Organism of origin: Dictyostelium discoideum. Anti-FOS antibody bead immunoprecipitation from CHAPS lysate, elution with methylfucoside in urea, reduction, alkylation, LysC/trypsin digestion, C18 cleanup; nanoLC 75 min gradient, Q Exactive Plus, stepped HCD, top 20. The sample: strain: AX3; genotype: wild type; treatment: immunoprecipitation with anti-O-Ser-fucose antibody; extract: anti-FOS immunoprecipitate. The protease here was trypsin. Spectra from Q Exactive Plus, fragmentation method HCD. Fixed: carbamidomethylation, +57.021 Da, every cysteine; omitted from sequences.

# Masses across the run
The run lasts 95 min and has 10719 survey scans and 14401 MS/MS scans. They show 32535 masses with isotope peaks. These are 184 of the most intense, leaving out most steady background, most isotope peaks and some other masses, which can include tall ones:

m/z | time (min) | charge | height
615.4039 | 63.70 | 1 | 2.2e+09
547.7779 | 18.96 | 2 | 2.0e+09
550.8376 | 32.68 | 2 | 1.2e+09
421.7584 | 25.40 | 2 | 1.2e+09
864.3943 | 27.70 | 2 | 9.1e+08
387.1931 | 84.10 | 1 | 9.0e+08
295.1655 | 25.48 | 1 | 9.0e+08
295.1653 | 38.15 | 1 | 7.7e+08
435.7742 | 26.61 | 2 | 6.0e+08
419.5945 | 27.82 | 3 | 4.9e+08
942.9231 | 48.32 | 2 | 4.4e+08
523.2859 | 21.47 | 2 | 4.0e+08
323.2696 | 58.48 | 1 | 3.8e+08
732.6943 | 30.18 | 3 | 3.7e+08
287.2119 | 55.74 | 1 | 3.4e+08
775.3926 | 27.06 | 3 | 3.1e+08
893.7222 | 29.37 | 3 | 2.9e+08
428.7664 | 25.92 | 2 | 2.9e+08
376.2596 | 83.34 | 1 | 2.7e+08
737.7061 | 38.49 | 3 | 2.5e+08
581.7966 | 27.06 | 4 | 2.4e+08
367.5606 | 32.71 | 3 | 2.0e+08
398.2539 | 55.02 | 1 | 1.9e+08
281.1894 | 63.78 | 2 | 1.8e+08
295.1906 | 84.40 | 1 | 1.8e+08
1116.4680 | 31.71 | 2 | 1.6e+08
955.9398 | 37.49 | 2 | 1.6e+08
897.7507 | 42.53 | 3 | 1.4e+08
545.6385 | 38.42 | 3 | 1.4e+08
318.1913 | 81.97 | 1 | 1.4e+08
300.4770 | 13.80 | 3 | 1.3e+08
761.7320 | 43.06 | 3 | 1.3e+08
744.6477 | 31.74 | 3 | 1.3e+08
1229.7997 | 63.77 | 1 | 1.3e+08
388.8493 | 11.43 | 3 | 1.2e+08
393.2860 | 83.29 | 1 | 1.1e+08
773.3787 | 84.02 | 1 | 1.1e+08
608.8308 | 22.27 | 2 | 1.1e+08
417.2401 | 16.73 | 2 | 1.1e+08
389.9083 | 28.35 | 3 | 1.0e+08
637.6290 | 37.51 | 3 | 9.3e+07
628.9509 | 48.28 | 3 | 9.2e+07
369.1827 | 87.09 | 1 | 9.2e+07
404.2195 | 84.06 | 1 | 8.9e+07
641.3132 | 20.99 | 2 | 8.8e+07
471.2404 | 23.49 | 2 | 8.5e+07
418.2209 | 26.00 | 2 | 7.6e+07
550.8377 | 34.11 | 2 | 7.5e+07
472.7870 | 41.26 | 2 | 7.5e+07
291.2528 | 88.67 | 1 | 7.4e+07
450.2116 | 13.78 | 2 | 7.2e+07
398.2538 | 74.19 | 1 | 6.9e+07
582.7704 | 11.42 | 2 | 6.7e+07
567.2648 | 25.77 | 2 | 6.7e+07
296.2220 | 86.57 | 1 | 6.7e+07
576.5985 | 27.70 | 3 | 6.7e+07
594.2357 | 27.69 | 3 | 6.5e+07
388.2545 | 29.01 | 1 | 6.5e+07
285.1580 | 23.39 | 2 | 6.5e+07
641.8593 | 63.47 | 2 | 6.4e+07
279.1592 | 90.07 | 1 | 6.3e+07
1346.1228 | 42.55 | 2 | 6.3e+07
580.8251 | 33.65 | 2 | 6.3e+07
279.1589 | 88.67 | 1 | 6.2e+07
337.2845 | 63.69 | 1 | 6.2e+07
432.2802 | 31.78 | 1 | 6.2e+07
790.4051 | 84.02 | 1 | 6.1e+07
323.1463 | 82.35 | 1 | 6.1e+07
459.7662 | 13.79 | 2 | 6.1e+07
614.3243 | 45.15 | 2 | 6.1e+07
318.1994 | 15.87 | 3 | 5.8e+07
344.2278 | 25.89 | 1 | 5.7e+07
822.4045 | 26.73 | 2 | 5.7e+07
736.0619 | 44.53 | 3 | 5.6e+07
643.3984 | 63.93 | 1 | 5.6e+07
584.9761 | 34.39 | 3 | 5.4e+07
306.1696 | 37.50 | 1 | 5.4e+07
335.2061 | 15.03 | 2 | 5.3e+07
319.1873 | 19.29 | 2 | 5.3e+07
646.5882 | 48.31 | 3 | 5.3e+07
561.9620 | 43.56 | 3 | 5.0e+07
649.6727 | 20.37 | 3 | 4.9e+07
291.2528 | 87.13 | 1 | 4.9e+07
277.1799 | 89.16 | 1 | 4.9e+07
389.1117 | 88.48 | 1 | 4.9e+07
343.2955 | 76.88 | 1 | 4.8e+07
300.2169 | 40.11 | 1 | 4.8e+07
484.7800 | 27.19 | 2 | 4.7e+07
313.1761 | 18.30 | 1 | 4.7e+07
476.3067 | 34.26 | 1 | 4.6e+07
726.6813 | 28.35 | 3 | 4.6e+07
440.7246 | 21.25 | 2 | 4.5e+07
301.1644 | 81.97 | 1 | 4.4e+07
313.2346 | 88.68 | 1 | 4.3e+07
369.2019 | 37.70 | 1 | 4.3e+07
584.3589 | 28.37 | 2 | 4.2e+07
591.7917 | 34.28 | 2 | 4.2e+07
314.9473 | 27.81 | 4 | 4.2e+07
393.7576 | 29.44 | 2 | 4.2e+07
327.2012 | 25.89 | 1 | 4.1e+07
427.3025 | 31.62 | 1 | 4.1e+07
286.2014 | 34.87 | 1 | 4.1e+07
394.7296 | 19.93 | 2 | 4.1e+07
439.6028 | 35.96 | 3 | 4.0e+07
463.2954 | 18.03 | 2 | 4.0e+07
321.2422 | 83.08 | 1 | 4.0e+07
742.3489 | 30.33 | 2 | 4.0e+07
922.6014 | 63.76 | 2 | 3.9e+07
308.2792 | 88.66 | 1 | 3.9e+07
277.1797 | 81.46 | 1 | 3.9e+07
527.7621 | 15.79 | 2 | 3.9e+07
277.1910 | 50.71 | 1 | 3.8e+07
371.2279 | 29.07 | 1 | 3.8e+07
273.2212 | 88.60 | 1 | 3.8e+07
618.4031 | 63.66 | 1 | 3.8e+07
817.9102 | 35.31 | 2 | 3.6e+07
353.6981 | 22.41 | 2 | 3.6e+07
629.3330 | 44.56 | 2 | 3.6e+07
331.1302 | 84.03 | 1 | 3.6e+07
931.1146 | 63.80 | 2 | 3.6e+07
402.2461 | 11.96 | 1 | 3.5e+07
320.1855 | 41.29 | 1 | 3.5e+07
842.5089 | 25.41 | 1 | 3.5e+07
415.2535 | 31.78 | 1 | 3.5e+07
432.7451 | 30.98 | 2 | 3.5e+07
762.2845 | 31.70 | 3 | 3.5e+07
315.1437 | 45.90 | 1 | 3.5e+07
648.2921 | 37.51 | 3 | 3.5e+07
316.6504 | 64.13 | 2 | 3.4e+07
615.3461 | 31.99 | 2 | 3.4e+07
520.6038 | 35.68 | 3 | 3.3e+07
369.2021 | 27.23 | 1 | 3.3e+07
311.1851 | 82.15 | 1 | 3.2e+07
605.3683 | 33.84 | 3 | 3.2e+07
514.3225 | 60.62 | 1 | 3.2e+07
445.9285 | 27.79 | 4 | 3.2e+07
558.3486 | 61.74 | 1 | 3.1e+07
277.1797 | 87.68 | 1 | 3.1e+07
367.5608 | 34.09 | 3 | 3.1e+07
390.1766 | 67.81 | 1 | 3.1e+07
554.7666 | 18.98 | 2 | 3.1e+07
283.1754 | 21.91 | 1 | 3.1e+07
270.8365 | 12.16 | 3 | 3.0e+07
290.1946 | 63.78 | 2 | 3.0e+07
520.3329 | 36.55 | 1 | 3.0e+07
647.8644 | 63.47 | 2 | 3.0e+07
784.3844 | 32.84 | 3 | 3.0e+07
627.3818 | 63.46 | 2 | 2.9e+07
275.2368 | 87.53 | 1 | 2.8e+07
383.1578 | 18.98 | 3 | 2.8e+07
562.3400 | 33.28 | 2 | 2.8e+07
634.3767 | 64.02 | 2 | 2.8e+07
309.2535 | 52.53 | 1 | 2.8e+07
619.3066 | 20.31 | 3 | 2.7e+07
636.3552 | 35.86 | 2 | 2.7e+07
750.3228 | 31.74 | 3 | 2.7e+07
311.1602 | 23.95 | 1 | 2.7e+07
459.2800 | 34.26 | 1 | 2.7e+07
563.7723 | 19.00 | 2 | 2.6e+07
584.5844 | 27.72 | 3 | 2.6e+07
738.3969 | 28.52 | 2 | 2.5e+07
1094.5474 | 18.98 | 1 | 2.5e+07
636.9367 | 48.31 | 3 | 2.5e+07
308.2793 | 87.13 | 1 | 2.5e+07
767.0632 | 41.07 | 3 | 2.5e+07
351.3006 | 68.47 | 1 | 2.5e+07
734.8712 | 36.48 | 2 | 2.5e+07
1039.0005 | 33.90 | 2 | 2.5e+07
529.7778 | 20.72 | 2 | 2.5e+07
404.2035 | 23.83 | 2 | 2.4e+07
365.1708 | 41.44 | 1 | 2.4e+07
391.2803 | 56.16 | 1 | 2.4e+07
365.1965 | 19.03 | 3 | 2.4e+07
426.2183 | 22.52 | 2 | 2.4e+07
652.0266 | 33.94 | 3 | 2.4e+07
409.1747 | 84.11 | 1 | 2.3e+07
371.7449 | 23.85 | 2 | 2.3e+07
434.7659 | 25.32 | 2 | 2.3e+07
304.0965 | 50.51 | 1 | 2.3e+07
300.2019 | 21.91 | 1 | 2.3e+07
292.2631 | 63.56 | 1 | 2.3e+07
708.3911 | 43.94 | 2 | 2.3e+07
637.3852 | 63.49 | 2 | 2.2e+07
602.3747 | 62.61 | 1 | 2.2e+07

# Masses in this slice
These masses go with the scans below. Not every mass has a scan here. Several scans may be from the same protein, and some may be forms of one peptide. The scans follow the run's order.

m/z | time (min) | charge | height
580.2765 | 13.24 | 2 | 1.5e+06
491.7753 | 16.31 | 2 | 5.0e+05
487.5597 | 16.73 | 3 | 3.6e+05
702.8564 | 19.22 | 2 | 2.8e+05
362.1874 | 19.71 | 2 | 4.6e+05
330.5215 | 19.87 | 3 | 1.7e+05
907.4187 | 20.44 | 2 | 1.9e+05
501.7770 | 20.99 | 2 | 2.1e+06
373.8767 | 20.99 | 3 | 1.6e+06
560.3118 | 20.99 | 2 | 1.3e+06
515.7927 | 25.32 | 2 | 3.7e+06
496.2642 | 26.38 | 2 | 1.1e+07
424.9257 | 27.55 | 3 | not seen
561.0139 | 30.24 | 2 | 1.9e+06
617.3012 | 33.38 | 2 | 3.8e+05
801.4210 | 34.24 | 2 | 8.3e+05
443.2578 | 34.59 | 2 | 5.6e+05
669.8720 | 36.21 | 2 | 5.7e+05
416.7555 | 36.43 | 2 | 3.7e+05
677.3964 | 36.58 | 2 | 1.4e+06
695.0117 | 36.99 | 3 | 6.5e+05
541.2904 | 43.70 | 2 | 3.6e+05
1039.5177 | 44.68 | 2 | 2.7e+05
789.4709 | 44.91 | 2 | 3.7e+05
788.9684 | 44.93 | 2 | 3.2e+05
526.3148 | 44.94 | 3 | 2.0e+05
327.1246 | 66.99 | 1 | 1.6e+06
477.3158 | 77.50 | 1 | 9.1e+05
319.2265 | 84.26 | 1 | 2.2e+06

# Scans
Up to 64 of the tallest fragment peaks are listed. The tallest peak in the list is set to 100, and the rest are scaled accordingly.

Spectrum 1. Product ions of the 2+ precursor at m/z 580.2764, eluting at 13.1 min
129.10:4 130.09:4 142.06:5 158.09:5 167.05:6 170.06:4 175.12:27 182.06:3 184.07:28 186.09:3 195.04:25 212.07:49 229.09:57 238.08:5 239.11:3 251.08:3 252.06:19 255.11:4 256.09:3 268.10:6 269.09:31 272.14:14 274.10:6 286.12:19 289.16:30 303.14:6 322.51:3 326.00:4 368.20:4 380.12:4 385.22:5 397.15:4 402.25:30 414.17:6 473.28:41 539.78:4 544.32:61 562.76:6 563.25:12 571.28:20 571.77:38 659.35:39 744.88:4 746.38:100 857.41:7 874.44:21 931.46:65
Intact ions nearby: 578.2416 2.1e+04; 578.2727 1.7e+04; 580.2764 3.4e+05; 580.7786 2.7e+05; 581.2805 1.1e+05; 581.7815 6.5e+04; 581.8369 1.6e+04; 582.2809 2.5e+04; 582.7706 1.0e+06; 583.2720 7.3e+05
Peak assignments: 175.12 is y1 +R | 289.16 is y2 +N | 402.25 is y3 +L | 473.28 is y4 +A | 544.32 is y5 +A | 659.35 is y6 +D | 746.38 is y7 +S | 874.44 is y8 +Q | 931.46 is y9 +G | 229.09 is b2 +NN | 286.12 is b3 +G | 414.17 is b4 +Q | 158.09 is y1-NH3 | 272.14 is y2-NH3 | 385.22 is y3-NH3 | 857.41 is y8-NH3 | 212.07 is b2-NH3 | 268.10 is b3-H2O | 269.09 is b3-NH3 | 397.15 is b4-NH3 | 571.28 is precursor-H2O++ | 571.77 is precursor-NH3++ | 186.09 is internal GQ | 256.09 is internal SDA-H2O | 274.10 is internal SDA
Assignment: NNGQSDAALNR
Reliability: very high

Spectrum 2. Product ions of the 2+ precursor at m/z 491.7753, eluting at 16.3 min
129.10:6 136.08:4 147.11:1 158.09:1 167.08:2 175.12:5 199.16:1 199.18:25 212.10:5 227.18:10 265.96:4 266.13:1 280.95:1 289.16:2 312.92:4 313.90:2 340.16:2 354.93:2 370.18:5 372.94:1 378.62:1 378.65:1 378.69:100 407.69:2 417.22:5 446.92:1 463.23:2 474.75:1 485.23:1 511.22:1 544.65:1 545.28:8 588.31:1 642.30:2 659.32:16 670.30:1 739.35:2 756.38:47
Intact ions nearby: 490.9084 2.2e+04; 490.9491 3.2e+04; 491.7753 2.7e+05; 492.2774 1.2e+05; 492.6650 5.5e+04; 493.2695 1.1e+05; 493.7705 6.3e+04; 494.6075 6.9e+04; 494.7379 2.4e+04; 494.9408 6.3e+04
Peak assignments: 175.12 is y1 +R | 289.16 is y2 +N | 417.22 is y3 +Q | 545.28 is y4 +Q | 659.32 is y5 +N | 756.38 is y6 +P | 378.69 is y6++ | 227.18 is b2 +LL | 158.09 is y1-NH3 | 642.30 is y5-NH3 | 739.35 is y6-NH3 | 370.18 is y6-NH3++ | 199.18 is a2 | 212.10 is internal PN | 340.16 is internal PNQ
Assignment: LLPNQQNR
Reliability: very high

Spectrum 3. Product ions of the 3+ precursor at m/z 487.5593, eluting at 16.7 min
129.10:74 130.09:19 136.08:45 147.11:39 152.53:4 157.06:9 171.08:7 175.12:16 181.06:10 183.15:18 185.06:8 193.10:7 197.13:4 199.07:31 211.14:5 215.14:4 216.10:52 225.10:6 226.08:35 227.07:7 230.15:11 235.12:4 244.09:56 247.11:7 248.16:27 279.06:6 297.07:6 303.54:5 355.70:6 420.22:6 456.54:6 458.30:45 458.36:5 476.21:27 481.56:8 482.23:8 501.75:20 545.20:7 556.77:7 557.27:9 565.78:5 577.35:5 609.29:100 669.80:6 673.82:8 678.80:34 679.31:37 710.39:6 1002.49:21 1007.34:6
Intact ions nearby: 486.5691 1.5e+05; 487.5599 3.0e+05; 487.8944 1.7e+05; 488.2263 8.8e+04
Peak assignments: 147.11 is y1 +K | 248.16 is y2 +T | 458.30 is y4 +PI | 710.39 is y6 +DH | 355.70 is y6++ | 420.22 is y7++ +E | 1002.49 is y8 +Y | 501.75 is y8++ | 565.78 is y9++ +Q | 609.29 is y10++ +S | 673.82 is y11++ +E | 244.09 is b2 +NE | 129.10 is y1-H2O | 130.09 is y1-NH3 | 230.15 is y2-H2O | 577.35 is y5-H2O | 556.77 is y9-H2O++ | 557.27 is y9-NH3++ | 226.08 is b2-H2O | 227.07 is b2-NH3 | 216.10 is a2 | 481.56 is precursor-H2O+++ | 183.15 is internal PI-CO | 197.13 is internal IT-H2O | 211.14 is internal PI | 215.14 is internal IT | 545.20 is internal YEDH | 136.08 is imm Y
Assignment: NESQYEDHPITK
Reliability: very high

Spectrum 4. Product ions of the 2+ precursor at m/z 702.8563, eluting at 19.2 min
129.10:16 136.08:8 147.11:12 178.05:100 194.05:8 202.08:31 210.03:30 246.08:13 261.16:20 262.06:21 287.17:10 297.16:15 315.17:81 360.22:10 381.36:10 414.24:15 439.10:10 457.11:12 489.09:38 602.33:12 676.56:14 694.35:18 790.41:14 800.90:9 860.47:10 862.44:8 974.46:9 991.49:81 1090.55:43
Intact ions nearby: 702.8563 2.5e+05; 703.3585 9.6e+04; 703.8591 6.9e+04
Peak assignments: 147.11 is y1 +K | 261.16 is y2 +N | 360.22 is y3 +V | 602.33 is y5 +NQ | 790.41 is y7 +TS | 991.49 is y9 +NS | 1090.55 is y10 +V | 202.08 is b2 +NS | 315.17 is b3 +L | 414.24 is b4 +V | 129.10 is y1-H2O | 974.46 is y9-NH3 | 297.16 is b3-H2O | 287.17 is a3 | 694.35 is precursor-NH3++
Assignment: NSLVNSTSNQVNK
Reliability: very high

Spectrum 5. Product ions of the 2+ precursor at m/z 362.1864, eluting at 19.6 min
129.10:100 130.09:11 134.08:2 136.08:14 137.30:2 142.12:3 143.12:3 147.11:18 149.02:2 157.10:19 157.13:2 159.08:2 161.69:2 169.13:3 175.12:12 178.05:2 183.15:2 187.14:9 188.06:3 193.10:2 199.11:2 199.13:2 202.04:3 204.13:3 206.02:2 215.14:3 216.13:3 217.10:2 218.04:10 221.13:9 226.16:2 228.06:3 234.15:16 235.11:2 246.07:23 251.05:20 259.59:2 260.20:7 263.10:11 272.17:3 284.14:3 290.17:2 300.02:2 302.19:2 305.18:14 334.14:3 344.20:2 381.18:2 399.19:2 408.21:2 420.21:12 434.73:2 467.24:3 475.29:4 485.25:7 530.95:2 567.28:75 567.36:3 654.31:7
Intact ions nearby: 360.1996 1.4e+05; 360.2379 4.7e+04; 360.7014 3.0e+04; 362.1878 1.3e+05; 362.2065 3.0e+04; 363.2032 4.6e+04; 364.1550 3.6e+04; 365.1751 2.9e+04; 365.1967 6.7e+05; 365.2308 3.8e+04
Peak assignments: 147.11 is y1 +K | 234.15 is y2 +S | 305.18 is y3 +A | 420.21 is y4 +D | 567.28 is y5 +F | 284.14 is y5++ | 157.10 is b2 +GV | 130.09 is y1-NH3 | 216.13 is y2-H2O | 129.10 is a2 | 159.08 is internal AS | 235.11 is internal FD-CO | 263.10 is internal FD | 334.14 is internal FDA
Assignment: GVFDASK
Reliability: high

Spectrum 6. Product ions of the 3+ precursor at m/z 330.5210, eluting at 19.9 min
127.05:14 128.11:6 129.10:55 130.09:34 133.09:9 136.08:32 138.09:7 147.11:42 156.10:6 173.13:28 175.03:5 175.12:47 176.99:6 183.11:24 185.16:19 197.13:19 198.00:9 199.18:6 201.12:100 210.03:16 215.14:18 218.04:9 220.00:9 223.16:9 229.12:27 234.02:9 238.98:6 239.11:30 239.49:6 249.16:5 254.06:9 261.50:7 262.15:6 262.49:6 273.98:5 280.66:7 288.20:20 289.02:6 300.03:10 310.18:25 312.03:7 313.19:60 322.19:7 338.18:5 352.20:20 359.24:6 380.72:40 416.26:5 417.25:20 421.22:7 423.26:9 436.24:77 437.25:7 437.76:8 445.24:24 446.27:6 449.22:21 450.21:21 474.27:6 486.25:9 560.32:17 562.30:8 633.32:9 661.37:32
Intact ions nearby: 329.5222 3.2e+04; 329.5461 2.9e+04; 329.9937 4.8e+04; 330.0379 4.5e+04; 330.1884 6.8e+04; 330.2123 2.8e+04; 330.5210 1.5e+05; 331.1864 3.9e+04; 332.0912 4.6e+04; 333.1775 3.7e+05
Peak assignments: 147.11 is y1 +K | 310.18 is y2 +Y | 423.26 is y3 +I | 560.32 is y4 +H | 280.66 is y4++ | 661.37 is y5 +T | 380.72 is y6++ +V | 445.24 is y7++ +E | 229.12 is b2 +VE | 129.10 is y1-H2O | 130.09 is y1-NH3 | 322.19 is y5-H2O++ | 436.24 is y7-H2O++ | 201.12 is a2 | 239.11 is internal TH | 338.18 is internal VTH | 352.20 is internal THI | 136.08 is imm Y
Assignment: VEVTHIYK isolated at M+1
Reliability: very high

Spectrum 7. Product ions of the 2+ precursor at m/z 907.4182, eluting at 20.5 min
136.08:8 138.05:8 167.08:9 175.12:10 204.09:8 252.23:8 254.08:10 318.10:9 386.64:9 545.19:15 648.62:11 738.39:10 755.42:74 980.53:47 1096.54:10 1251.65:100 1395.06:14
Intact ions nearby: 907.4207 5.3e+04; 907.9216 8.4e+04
Peak assignments: 175.12 is y1 +R | 755.42 is y6 | 980.53 is y8 +PQ | 1251.65 is y11 +PSS | 318.10 is b3 +SDD | 738.39 is y6-NH3 | 545.19 is b6-H2O
Assignment: SDDSSAPSSPQPQQNIR
Reliability: high

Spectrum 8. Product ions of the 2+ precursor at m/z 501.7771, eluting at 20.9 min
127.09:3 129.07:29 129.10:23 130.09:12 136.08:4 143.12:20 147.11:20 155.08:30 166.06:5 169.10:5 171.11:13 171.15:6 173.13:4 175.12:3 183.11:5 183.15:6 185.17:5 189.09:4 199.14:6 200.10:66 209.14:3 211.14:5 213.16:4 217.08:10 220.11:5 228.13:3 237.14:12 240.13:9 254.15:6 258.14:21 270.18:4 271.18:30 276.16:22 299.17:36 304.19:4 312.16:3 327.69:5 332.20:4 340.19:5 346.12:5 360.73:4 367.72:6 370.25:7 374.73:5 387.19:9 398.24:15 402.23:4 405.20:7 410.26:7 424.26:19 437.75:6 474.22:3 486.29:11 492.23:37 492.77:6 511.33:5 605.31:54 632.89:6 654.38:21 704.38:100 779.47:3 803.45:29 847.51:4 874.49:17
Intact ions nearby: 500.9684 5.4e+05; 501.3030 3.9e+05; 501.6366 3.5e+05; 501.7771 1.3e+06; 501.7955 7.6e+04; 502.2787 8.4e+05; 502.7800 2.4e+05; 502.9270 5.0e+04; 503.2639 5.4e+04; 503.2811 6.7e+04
Peak assignments: 147.11 is y1 +K | 276.16 is y2 +E | 405.20 is y3 +E | 492.23 is y4 +S | 605.31 is y5 +I | 704.38 is y6 +V | 803.45 is y7 +V | 402.23 is y7++ | 874.49 is y8 +A | 437.75 is y8++ | 129.07 is b2 +GA | 200.10 is b3 +A | 299.17 is b4 +V | 398.24 is b5 +V | 511.33 is b6 +I | 129.10 is y1-H2O | 130.09 is y1-NH3 | 258.14 is y2-H2O | 387.19 is y3-H2O | 474.22 is y4-H2O | 271.18 is a4 | 370.25 is a5 | 492.77 is precursor-H2O++ | 143.12 is internal AV-CO | 171.11 is internal AV | 171.15 is internal VV-CO | 185.17 is internal VI-CO | 189.09 is internal SE-CO | 199.14 is internal VV | 213.16 is internal VI | 217.08 is internal SE | 270.18 is internal AVV | 346.12 is internal SEE
Assignment: GAAVVISEEK
Reliability: very high

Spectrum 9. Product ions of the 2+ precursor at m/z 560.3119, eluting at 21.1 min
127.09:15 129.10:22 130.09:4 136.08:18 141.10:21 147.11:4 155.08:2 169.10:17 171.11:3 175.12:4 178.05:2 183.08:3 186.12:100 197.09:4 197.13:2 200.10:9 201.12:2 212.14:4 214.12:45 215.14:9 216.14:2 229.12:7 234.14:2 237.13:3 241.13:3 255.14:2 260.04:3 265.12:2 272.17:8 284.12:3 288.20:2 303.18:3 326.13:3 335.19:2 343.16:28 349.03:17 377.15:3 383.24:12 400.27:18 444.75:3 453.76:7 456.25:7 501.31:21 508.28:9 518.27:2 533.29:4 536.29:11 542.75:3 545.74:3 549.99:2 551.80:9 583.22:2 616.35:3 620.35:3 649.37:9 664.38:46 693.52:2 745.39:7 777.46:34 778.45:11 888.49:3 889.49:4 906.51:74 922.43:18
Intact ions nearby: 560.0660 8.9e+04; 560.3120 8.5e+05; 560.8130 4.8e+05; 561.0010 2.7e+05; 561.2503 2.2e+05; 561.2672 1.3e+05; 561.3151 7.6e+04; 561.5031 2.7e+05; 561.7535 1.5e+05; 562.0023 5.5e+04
Peak assignments: 147.11 is y1 +K | 400.27 is y3 +PR | 501.31 is y4 +T | 664.38 is y5 +Y | 777.46 is y6 +L | 906.51 is y7 +E | 453.76 is y7++ | 214.12 is b2 +NV | 343.16 is b3 +E | 456.25 is b4 +L | 129.10 is y1-H2O | 130.09 is y1-NH3 | 383.24 is y3-NH3 | 888.49 is y7-H2O | 444.75 is y7-H2O++ | 197.09 is b2-NH3 | 326.13 is b3-NH3 | 186.12 is a2 | 551.80 is precursor-NH3++ | 201.12 is internal VE-CO | 229.12 is internal VE | 265.12 is internal YT | 518.27 is internal YTPR | 136.08 is imm Y
Assignment: NVELYTPRK
Reliability: very high

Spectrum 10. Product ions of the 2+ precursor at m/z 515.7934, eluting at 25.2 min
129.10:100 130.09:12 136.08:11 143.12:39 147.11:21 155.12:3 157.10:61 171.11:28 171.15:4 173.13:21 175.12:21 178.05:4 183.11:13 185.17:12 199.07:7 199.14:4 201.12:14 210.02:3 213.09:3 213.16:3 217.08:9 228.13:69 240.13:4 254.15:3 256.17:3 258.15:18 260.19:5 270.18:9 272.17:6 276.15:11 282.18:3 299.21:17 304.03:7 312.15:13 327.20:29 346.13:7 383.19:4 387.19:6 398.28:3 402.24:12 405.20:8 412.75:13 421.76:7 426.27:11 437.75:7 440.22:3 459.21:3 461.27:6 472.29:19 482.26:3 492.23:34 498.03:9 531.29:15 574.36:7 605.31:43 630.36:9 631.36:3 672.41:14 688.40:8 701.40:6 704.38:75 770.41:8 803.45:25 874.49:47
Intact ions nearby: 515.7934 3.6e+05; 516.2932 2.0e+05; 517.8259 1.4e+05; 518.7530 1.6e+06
Peak assignments: 147.11 is y1 +K | 276.15 is y2 +E | 405.20 is y3 +E | 492.23 is y4 +S | 605.31 is y5 +I | 704.38 is y6 +V | 803.45 is y7 +V | 874.49 is y8 +A | 437.75 is y8++ | 157.10 is b2 +GV | 228.13 is b3 +A | 327.20 is b4 +V | 426.27 is b5 +V | 130.09 is y1-NH3 | 258.15 is y2-H2O | 387.19 is y3-H2O | 129.10 is a2 | 299.21 is a4 | 398.28 is a5 | 143.12 is internal VA-CO | 171.11 is internal VA | 171.15 is internal VV-CO | 173.13 is internal IS-CO | 183.11 is internal IS-H2O | 185.17 is internal VI-CO | 199.07 is internal SE-H2O | 199.14 is internal VV | 201.12 is internal IS | 213.16 is internal VI | 217.08 is internal SE | 270.18 is internal VAV | 346.13 is internal SEE
Assignment: GVAVVISEEK
Reliability: very high

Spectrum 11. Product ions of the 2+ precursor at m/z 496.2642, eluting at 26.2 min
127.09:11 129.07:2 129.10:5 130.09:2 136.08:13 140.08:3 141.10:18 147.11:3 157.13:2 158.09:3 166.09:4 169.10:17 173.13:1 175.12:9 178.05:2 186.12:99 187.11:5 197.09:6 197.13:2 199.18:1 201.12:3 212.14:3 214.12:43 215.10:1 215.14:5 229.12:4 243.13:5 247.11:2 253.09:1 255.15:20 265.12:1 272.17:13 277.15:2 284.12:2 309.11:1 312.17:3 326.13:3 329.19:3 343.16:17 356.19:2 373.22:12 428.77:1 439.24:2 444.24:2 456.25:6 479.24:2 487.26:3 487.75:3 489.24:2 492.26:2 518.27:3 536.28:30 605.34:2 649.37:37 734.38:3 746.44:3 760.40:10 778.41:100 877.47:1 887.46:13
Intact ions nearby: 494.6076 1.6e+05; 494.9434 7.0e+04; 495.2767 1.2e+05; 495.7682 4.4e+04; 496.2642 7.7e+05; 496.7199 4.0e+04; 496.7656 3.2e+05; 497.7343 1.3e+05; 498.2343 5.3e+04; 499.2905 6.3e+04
Compared with scan 9, the neutral mass is about 128.10 Da lighter. Recurring here: that scan's b2, b3 and b4. Shifted by that mass: scan 9's y3 to 272.17 (y2 here), y4 to 373.22 (y3 here), y5 to 536.28 (y4 here), y6 to 649.37 (y5 here), y7 to 778.41 (y6 here).
Peak assignments: 175.12 is y1 +R | 272.17 is y2 +P | 373.22 is y3 +T | 536.28 is y4 +Y | 649.37 is y5 +L | 778.41 is y6 +E | 877.47 is y7 +V | 439.24 is y7++ | 214.12 is b2 +NV | 343.16 is b3 +E | 456.25 is b4 +L | 158.09 is y1-NH3 | 255.15 is y2-NH3 | 356.19 is y3-NH3 | 518.27 is y4-H2O | 760.40 is y6-H2O | 197.09 is b2-NH3 | 326.13 is b3-NH3 | 186.12 is a2 | 487.26 is precursor-H2O++ | 487.75 is precursor-NH3++ | 201.12 is internal VE-CO | 215.14 is internal EL-CO | 229.12 is internal VE | 243.13 is internal EL | 265.12 is internal YT | 277.15 is internal LY | 136.08 is imm Y
Assignment: NVELYTPR
Reliability: very high

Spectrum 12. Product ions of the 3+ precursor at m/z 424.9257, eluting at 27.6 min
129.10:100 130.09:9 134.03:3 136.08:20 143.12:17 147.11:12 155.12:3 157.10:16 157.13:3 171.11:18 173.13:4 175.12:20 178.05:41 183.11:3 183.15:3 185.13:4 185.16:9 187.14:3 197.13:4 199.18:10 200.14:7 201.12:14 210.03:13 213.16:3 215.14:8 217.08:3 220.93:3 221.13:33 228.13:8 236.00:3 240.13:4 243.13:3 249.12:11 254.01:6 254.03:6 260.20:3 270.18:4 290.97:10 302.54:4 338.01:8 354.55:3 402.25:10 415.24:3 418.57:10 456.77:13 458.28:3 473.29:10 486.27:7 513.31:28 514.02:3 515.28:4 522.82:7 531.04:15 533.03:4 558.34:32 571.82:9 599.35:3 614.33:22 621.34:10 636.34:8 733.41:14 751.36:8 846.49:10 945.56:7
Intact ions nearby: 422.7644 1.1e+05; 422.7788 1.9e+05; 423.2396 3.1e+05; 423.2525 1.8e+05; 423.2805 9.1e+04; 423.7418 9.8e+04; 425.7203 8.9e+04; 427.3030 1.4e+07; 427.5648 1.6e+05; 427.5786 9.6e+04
Peak assignments: 147.11 is y1 +K | 260.20 is y2 +L | 733.41 is y6 | 846.49 is y7 +I | 945.56 is y8 +V | 473.29 is y8++ | 522.82 is y9++ +V | 558.34 is y10++ +A | 157.10 is b2 +GV | 228.13 is b3 +A | 130.09 is y1-NH3 | 415.24 is y7-NH3++ | 599.35 is y11-NH3++ | 129.10 is a2 | 200.14 is a3 | 270.18 is internal VAV
Assignment: GVAVVISEEKLK isolated at M+1
Reliability: very high

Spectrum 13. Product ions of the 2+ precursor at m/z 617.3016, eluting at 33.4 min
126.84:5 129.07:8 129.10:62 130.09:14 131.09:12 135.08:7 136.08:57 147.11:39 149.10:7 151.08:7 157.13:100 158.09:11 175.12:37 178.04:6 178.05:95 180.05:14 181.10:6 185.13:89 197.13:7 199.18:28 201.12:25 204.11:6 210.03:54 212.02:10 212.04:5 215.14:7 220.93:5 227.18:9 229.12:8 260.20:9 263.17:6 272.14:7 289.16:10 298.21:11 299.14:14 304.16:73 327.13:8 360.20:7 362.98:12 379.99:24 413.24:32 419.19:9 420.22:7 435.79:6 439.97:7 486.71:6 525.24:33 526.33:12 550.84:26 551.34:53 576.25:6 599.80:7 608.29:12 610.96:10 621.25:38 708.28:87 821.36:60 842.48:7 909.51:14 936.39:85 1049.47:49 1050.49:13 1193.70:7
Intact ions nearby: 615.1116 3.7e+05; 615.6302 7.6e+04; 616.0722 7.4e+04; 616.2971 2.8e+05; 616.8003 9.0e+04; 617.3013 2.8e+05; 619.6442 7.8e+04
Peak assignments: 175.12 is y1 +R | 304.16 is y2 +E | 419.19 is y3 +D | 621.25 is y5 +SD | 708.28 is y6 +S | 821.36 is y7 +L | 936.39 is y8 +D | 1049.47 is y9 +L | 525.24 is y9++ | 185.13 is b2 +AL | 298.21 is b3 +L | 413.24 is b4 +D | 526.33 is b5 +L | 158.09 is y1-NH3 | 157.13 is a2 | 608.29 is precursor-H2O++ | 199.18 is internal LL-CO | 201.12 is internal LS | 227.18 is internal LL | 229.12 is internal LD
Assignment: ALLDLSSDDER
Reliability: very high

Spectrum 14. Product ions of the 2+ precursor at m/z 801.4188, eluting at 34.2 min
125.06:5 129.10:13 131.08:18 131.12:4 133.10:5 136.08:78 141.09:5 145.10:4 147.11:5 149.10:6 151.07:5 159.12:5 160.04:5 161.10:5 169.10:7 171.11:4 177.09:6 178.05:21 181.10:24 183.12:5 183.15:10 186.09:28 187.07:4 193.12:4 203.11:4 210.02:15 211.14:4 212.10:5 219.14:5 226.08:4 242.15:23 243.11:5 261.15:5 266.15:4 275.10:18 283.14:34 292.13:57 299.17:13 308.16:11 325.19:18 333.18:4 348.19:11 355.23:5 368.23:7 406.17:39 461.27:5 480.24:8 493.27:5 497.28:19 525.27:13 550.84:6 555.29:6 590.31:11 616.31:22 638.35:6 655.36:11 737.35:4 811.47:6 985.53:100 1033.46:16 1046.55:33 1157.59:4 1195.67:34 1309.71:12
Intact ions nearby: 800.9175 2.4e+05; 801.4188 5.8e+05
Peak assignments: 147.11 is y1 +K | 261.15 is y3 +GG | 348.19 is y4 +S | 461.27 is y5 +I | 590.31 is y6 +E | 985.53 is y10 | 493.27 is y10++ | 1195.67 is y12 +PI | 1309.71 is y13 +N | 655.36 is y13++ | 292.13 is b2 +YQ | 406.17 is b3 +N | 616.31 is b5 +PI | 129.10 is y1-H2O | 275.10 is b2-NH3 | 183.15 is internal PI-CO | 186.09 is internal GQ | 211.14 is internal PI | 212.10 is internal NP | 242.15 is internal QI | 243.11 is internal QN | 283.14 is internal PGQ | 299.17 is internal GQI | 325.19 is internal NPI | 525.27 is internal PGQIE | 638.35 is internal PGQIEI | 136.08 is imm Y
Assignment: YQNPIPGQIEISGGK isolated at M+1
Reliability: very high

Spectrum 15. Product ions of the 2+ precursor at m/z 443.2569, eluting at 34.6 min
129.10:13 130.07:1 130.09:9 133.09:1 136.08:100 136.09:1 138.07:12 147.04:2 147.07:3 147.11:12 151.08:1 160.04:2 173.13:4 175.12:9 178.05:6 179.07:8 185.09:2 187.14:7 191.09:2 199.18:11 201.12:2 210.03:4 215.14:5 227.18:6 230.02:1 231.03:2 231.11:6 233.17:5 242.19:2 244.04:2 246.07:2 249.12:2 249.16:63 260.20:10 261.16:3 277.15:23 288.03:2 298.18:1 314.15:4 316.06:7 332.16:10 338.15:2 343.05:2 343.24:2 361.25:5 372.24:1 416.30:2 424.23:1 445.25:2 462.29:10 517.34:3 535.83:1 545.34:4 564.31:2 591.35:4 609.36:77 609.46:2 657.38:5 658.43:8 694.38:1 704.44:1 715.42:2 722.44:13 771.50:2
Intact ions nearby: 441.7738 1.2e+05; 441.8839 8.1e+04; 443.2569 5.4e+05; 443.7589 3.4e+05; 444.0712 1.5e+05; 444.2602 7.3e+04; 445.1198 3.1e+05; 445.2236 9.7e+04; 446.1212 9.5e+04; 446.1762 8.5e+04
Peak assignments: 147.11 is y1 +K | 260.20 is y2 +L | 361.25 is y3 +T | 462.29 is y4 +T | 609.36 is y5 +F | 722.44 is y6 +L | 277.15 is b2 +YL | 424.23 is b3 +F | 129.10 is y1-H2O | 130.09 is y1-NH3 | 242.19 is y2-H2O | 343.24 is y3-H2O | 591.35 is y5-H2O | 704.44 is y6-H2O | 249.16 is a2 | 187.14 is internal TL-CO | 215.14 is internal TL | 231.11 is internal FT-H2O | 233.17 is internal LF-CO | 249.12 is internal FT | 261.16 is internal LF | 136.08 is imm Y
Assignment: YLFTTLK
Reliability: very high

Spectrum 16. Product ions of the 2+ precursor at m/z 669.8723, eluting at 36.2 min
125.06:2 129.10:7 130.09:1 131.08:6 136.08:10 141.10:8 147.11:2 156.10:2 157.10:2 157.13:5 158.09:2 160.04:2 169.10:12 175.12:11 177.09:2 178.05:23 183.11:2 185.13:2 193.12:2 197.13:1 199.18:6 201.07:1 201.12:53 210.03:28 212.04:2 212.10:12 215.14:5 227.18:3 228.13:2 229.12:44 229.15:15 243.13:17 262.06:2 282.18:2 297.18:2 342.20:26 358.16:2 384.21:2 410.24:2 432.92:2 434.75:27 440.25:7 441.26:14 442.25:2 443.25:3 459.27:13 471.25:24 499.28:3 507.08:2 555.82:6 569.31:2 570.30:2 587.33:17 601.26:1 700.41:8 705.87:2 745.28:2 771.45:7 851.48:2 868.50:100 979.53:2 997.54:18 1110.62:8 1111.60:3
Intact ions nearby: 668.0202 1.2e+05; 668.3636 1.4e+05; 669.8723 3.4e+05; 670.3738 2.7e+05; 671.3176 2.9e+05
Peak assignments: 175.12 is y1 +R | 459.27 is y4 +GNL | 587.33 is y5 +Q | 700.41 is y6 +I | 771.45 is y7 +A | 868.50 is y8 +P | 434.75 is y8++ | 997.54 is y9 +E | 499.28 is y9++ | 1110.62 is y10 +I | 555.82 is y10++ | 229.12 is b2 +DI | 342.20 is b3 +I | 471.25 is b4 +E | 158.09 is y1-NH3 | 441.26 is y4-H2O | 570.30 is y5-NH3 | 851.48 is y8-NH3 | 979.53 is y9-H2O | 201.12 is a2 | 443.25 is a4 | 141.10 is internal PA-CO | 157.13 is internal AI-CO | 169.10 is internal PA | 185.13 is internal AI | 199.18 is internal II-CO | 215.14 is internal IE-CO | 227.18 is internal II | 228.13 is internal NL | 243.13 is internal IE | 282.18 is internal PAI | 410.24 is internal PAIQ
Assignment: DIIEPAIQGNLR
Reliability: very high

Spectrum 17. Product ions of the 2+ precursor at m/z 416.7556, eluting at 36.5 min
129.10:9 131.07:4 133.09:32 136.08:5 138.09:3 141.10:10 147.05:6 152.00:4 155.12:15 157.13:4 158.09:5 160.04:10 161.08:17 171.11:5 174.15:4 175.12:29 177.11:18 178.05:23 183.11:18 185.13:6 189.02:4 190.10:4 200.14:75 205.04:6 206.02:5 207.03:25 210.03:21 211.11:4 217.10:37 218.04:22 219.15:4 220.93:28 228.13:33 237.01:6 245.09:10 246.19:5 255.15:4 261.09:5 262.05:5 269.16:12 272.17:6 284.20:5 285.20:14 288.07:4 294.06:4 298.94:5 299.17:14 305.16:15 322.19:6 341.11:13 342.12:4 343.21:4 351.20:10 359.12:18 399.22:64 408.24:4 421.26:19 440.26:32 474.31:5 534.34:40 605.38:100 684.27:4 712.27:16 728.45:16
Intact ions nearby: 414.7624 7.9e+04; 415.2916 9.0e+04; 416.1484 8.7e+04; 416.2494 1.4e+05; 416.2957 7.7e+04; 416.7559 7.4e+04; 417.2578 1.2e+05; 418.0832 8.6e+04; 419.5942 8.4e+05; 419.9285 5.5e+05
Peak assignments: 175.12 is y1 +R | 322.19 is y2 +F | 421.26 is y3 +V | 534.34 is y4 +L | 605.38 is y5 +A | 228.13 is b2 +NL | 299.17 is b3 +A | 158.09 is y1-NH3 | 305.16 is y2-NH3 | 211.11 is b2-NH3 | 200.14 is a2 | 408.24 is precursor-NH3++ | 284.20 is internal ALV
Assignment: NLALVFR
Reliability: high

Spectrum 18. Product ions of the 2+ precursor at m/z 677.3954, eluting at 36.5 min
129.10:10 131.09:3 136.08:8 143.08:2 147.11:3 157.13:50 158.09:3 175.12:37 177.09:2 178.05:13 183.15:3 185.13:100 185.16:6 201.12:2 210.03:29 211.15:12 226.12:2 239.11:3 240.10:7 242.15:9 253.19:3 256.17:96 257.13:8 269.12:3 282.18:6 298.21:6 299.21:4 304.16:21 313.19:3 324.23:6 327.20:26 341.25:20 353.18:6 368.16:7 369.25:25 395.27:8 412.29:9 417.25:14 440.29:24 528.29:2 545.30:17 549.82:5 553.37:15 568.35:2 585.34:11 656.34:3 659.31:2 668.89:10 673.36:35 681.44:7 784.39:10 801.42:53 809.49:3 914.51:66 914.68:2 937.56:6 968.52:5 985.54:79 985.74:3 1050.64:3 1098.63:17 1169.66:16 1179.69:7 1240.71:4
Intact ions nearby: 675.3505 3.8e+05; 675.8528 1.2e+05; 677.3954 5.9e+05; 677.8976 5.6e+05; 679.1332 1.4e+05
Peak assignments: 175.12 is y1 +R | 304.16 is y2 +E | 417.25 is y3 +L | 545.30 is y4 +Q | 673.36 is y5 +Q | 801.42 is y6 +Q | 914.51 is y7 +L | 985.54 is y8 +A | 1098.63 is y9 +L | 549.82 is y9++ | 1169.66 is y10 +A | 585.34 is y10++ | 1240.71 is y11 +A | 185.13 is b2 +LA | 256.17 is b3 +A | 369.25 is b4 +L | 440.29 is b5 +A | 553.37 is b6 +L | 681.44 is b7 +Q | 809.49 is b8 +Q | 937.56 is b9 +Q | 1050.64 is b10 +L | 1179.69 is b11 +E | 158.09 is y1-NH3 | 528.29 is y4-NH3 | 656.34 is y5-NH3 | 784.39 is y6-NH3 | 968.52 is y8-NH3 | 157.13 is a2 | 341.25 is a4 | 412.29 is a5 | 668.89 is precursor-NH3++ | 143.08 is internal AA | 242.15 is internal LQ | 257.13 is internal QQ | 298.21 is internal LAL | 313.19 is internal ALQ | 327.20 is internal AALA
Assignment: LAALALQQQLER
Reliability: very high

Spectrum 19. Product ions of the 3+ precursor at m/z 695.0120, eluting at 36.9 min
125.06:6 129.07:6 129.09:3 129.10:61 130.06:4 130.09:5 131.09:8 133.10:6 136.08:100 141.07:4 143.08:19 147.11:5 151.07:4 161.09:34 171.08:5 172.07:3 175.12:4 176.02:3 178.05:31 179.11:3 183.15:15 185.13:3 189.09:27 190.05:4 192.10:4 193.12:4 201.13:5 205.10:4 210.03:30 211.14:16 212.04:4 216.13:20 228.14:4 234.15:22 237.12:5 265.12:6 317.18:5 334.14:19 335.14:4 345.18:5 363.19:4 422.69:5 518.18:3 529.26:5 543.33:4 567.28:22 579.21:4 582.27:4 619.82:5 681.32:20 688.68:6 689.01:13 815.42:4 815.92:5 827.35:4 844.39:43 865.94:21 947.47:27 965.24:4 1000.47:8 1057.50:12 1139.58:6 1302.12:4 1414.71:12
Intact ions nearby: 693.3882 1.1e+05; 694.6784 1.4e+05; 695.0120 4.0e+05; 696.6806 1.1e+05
Peak assignments: 147.11 is y1 +K | 234.15 is y2 +S | 363.19 is y3 +E | 567.28 is y5 +GF | 681.32 is y6 +N | 844.39 is y7 +Y | 422.69 is y7++ | 1000.47 is y9 +GV | 1057.50 is y10 +G | 529.26 is y10++ | 1414.71 is y13 +PLF | 815.42 is y15++ +SK | 865.94 is y16++ +T | 947.47 is y17++ +Y | 189.09 is b2 +ST | 1139.58 is b11 | 619.82 is b12++ +V | 129.10 is y1-H2O | 130.09 is y1-NH3 | 216.13 is y2-H2O | 345.18 is y3-H2O | 827.35 is y7-NH3 | 171.08 is b2-H2O | 334.14 is b3-H2O | 161.09 is a2 | 688.68 is precursor-H2O+++ | 689.01 is precursor-NH3+++ | 172.07 is internal NG | 183.15 is internal PL-CO | 205.10 is internal FG | 211.14 is internal PL | 237.12 is internal TY-CO | 265.12 is internal TY | 317.18 is internal TSK | 335.14 is internal YNG | 136.08 is imm Y | 815.92 is y15++ M+1
Assignment: STYTSKPLFGGVYNGFESK isolated at M+1
Reliability: very high

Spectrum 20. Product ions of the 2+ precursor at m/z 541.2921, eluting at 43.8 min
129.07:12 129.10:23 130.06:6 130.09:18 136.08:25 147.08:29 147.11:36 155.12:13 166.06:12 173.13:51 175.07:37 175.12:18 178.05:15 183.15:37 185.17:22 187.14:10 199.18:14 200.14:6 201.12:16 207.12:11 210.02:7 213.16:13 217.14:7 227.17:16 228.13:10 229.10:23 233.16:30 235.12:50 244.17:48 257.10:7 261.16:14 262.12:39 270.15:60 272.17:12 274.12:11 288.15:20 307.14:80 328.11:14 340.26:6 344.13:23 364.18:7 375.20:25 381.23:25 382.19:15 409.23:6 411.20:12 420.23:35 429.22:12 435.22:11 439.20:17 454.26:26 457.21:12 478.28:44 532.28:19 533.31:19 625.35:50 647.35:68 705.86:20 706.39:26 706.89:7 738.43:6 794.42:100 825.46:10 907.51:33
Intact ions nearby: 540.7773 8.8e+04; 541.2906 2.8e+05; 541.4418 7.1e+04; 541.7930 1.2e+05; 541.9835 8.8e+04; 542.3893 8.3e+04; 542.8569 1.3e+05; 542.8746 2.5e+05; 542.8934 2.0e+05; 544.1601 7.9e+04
Peak assignments: 147.11 is y1 +K | 307.14 is y2 +C | 420.23 is y3 +L | 533.31 is y4 +L | 647.35 is y5 +N | 794.42 is y6 +F | 907.51 is y7 +L | 454.26 is y7++ | 175.07 is b2 +SS | 288.15 is b3 +L | 435.22 is b4 +F | 129.10 is y1-H2O | 130.09 is y1-NH3 | 270.15 is b3-H2O | 147.08 is a2 | 532.28 is precursor-H2O++ | 375.20 is internal LFN
Assignment: SSLFNLLCK
Reliability: high

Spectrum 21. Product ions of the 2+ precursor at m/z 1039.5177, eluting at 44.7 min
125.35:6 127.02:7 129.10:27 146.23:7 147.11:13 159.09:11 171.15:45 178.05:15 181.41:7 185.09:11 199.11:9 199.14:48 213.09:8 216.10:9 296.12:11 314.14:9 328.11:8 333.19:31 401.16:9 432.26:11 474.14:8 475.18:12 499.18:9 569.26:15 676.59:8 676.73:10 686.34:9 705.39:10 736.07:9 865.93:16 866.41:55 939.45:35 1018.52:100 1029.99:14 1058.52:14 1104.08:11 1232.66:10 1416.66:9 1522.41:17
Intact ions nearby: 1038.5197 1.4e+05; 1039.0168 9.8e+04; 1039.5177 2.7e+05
Peak assignments: 147.11 is y1 +K | 333.19 is y2 +W | 432.26 is y3 +V | 705.39 is y6 +SSV | 1018.52 is y9 +PTD | 1232.66 is y11 +TL | 939.45 is y17++ | 199.14 is b2 +VV | 1058.52 is b10 | 129.10 is y1-H2O | 171.15 is a2 | 185.09 is internal PD-CO | 199.11 is internal PT | 213.09 is internal PD | 216.10 is internal NT | 296.12 is internal PTD-H2O | 314.14 is internal PTD | 328.11 is internal PDD | 401.16 is internal PTDS | 475.18 is internal FPDD | 159.09 is imm W
Assignment: VVFPDDGNTLPTDSSVVWK isolated at M+2
Reliability: high

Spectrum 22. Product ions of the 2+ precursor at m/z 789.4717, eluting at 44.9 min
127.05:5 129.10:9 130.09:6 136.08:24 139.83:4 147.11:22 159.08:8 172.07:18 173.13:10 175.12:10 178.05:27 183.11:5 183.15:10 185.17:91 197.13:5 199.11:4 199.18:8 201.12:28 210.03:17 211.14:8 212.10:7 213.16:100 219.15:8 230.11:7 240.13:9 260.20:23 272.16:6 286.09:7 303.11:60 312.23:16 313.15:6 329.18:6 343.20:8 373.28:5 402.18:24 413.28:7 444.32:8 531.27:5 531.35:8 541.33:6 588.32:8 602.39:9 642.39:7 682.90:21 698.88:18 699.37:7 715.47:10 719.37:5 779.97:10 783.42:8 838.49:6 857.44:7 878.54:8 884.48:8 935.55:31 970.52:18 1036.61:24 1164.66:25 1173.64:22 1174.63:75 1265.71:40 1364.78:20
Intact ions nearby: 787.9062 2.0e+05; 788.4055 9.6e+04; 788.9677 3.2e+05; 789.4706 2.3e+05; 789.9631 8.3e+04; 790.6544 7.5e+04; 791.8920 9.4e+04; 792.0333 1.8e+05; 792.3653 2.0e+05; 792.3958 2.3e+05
Peak assignments: 147.11 is y1 +K | 260.20 is y2 +I | 373.28 is y3 +I | 444.32 is y4 +A | 531.35 is y5 +S | 602.39 is y6 +A | 715.47 is y7 +I | 878.54 is y8 +Y | 935.55 is y9 +G | 1036.61 is y10 +T | 1164.66 is y12 +GA | 1265.71 is y13 +T | 1364.78 is y14 +V | 682.90 is y14++ | 213.16 is b2 +IV | 312.23 is b3 +V | 413.28 is b4 +T | 541.33 is b6 +GA | 642.39 is b7 +T | 129.10 is y1-H2O | 130.09 is y1-NH3 | 185.17 is a2 | 779.97 is precursor-H2O++ | 159.08 is internal TG | 173.13 is internal VT-CO | 183.11 is internal VT-H2O | 201.12 is internal VT | 212.10 is internal TGA-H2O | 230.11 is internal TGA | 272.16 is internal IAS | 329.18 is internal VTGA | 343.20 is internal IASA | 136.08 is imm Y
Assignment: IVVTGATGYIASAIIK isolated at M+1
Reliability: very high

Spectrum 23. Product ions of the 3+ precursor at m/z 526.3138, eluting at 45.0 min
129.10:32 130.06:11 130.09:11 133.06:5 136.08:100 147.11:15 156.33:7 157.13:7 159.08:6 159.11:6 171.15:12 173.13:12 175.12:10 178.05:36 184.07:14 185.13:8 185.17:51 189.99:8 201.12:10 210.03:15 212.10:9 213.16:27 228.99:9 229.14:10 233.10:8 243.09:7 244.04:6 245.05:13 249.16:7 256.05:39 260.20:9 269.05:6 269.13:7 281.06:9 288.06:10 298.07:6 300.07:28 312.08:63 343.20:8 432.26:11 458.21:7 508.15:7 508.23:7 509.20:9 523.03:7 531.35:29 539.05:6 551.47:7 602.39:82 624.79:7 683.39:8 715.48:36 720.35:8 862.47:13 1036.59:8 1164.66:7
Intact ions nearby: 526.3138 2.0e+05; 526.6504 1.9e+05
Peak assignments: 147.11 is y1 +K | 260.20 is y2 +I | 531.35 is y5 +SAI | 602.39 is y6 +A | 715.48 is y7 +I | 1164.66 is y12 | 213.16 is b2 +IV | 862.47 is b9 | 129.10 is y1-H2O | 130.09 is y1-NH3 | 185.17 is a2 | 157.13 is internal IA-CO | 159.08 is internal TG | 173.13 is internal VT-CO | 185.13 is internal IA | 201.12 is internal VT | 343.20 is internal IASA | 136.08 is imm Y
Assignment: IVVTGATGYIASAIIK
Reliability: high

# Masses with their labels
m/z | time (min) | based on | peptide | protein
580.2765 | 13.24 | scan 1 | NNGQSDAALNR | rps21
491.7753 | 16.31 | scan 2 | LLPNQQNR | Uncharacterized protein (Q54BU8)
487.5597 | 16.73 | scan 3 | NESQYEDHPITK | DDB_G0284847
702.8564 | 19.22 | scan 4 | NSLVNSTSNQVNK | Uncharacterized protein (Q54BU8)
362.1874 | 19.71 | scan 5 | GVFDASK | osbA
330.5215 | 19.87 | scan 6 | VEVTHIYK isolated at M+1 | Uncharacterized protein (Q54BU8)
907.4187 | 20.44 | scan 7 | SDDSSAPSSPQPQQNIR | Uncharacterized protein (Q54BU8)
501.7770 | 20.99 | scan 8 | GAAVVISEEK | Uncharacterized protein (Q54BU8)
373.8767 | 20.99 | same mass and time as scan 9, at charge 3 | NVELYTPRK | rps21
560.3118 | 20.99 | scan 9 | NVELYTPRK | rps21
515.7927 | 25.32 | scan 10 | GVAVVISEEK | Uncharacterized protein (Q54BU8)
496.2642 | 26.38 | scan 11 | NVELYTPR | rps21
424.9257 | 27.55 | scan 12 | GVAVVISEEKLK isolated at M+1 | Uncharacterized protein (Q54BU8)
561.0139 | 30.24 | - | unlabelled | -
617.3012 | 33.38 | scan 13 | ALLDLSSDDER | Obg-like ATPase 1 (Q55ET7)
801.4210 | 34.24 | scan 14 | YQNPIPGQIEISGGK isolated at M+1 | DDB_G0284847
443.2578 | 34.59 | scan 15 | YLFTTLK | osbA
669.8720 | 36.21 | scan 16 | DIIEPAIQGNLR | NAD-dependent epimerase/dehydratase family protein (Q54KL2)
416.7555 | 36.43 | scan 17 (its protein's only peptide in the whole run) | NLALVFR | RGS domain-containing protein (Q54S99) (rests on one peptide)
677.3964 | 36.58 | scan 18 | LAALALQQQLER | Transmembrane protein (Q1ZXL5)
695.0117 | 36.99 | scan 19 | STYTSKPLFGGVYNGFESK isolated at M+1 | osbA
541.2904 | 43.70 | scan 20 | SSLFNLLCK | Obg-like ATPase 1 (Q55ET7)
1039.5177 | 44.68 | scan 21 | VVFPDDGNTLPTDSSVVWK isolated at M+2 | osbA
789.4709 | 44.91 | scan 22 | IVVTGATGYIASAIIK isolated at M+1 | NAD-dependent epimerase/dehydratase family protein (Q54KL2)
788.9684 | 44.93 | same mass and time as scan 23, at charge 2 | IVVTGATGYIASAIIK | NAD-dependent epimerase/dehydratase family protein (Q54KL2)
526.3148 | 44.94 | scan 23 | IVVTGATGYIASAIIK | NAD-dependent epimerase/dehydratase family protein (Q54KL2)
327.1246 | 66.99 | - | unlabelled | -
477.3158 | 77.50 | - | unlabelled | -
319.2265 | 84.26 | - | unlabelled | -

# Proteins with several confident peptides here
- Scans 1, 9 and 11: 3 peptides of Small ribosomal subunit protein eS21 (rps21, Q54BN4). These scans cover residues 5-13 and 57-67 of its 78 residues.
- Scans 2, 4, 6, 7, 8, 10 and 12: 7 peptides of Uncharacterized protein (DDB_G0293414, Q54BU8). These scans cover residues 57-66, 174-185, 431-447, 1010-1017, 1093-1100 and 1556-1568 of its 1623 residues.
- Scans 3 and 14: 2 peptides of Stromal cell-derived factor 2-like protein (DDB_G0284847, Q54P23). These scans cover residues 20-31 and 179-193 of its 212 residues.
- Scans 5, 15, 19 and 21: 4 peptides of Oxysterol-binding protein 1 (osbA, Q8MPQ7). These scans cover residues 117-123, 254-272 and 314-339 of its 389 residues.
- Scans 13 and 20: 2 peptides of Obg-like ATPase 1 (DDB_G0268758, Q55ET7). These scans cover residues 35-43 and 267-277 of its 393 residues.
- Scans 16, 22 and 23: 2 peptides of NAD-dependent epimerase/dehydratase family protein (DDB_G0287277, Q54KL2). These scans cover residues 10-25 and 101-112 of its 337 residues.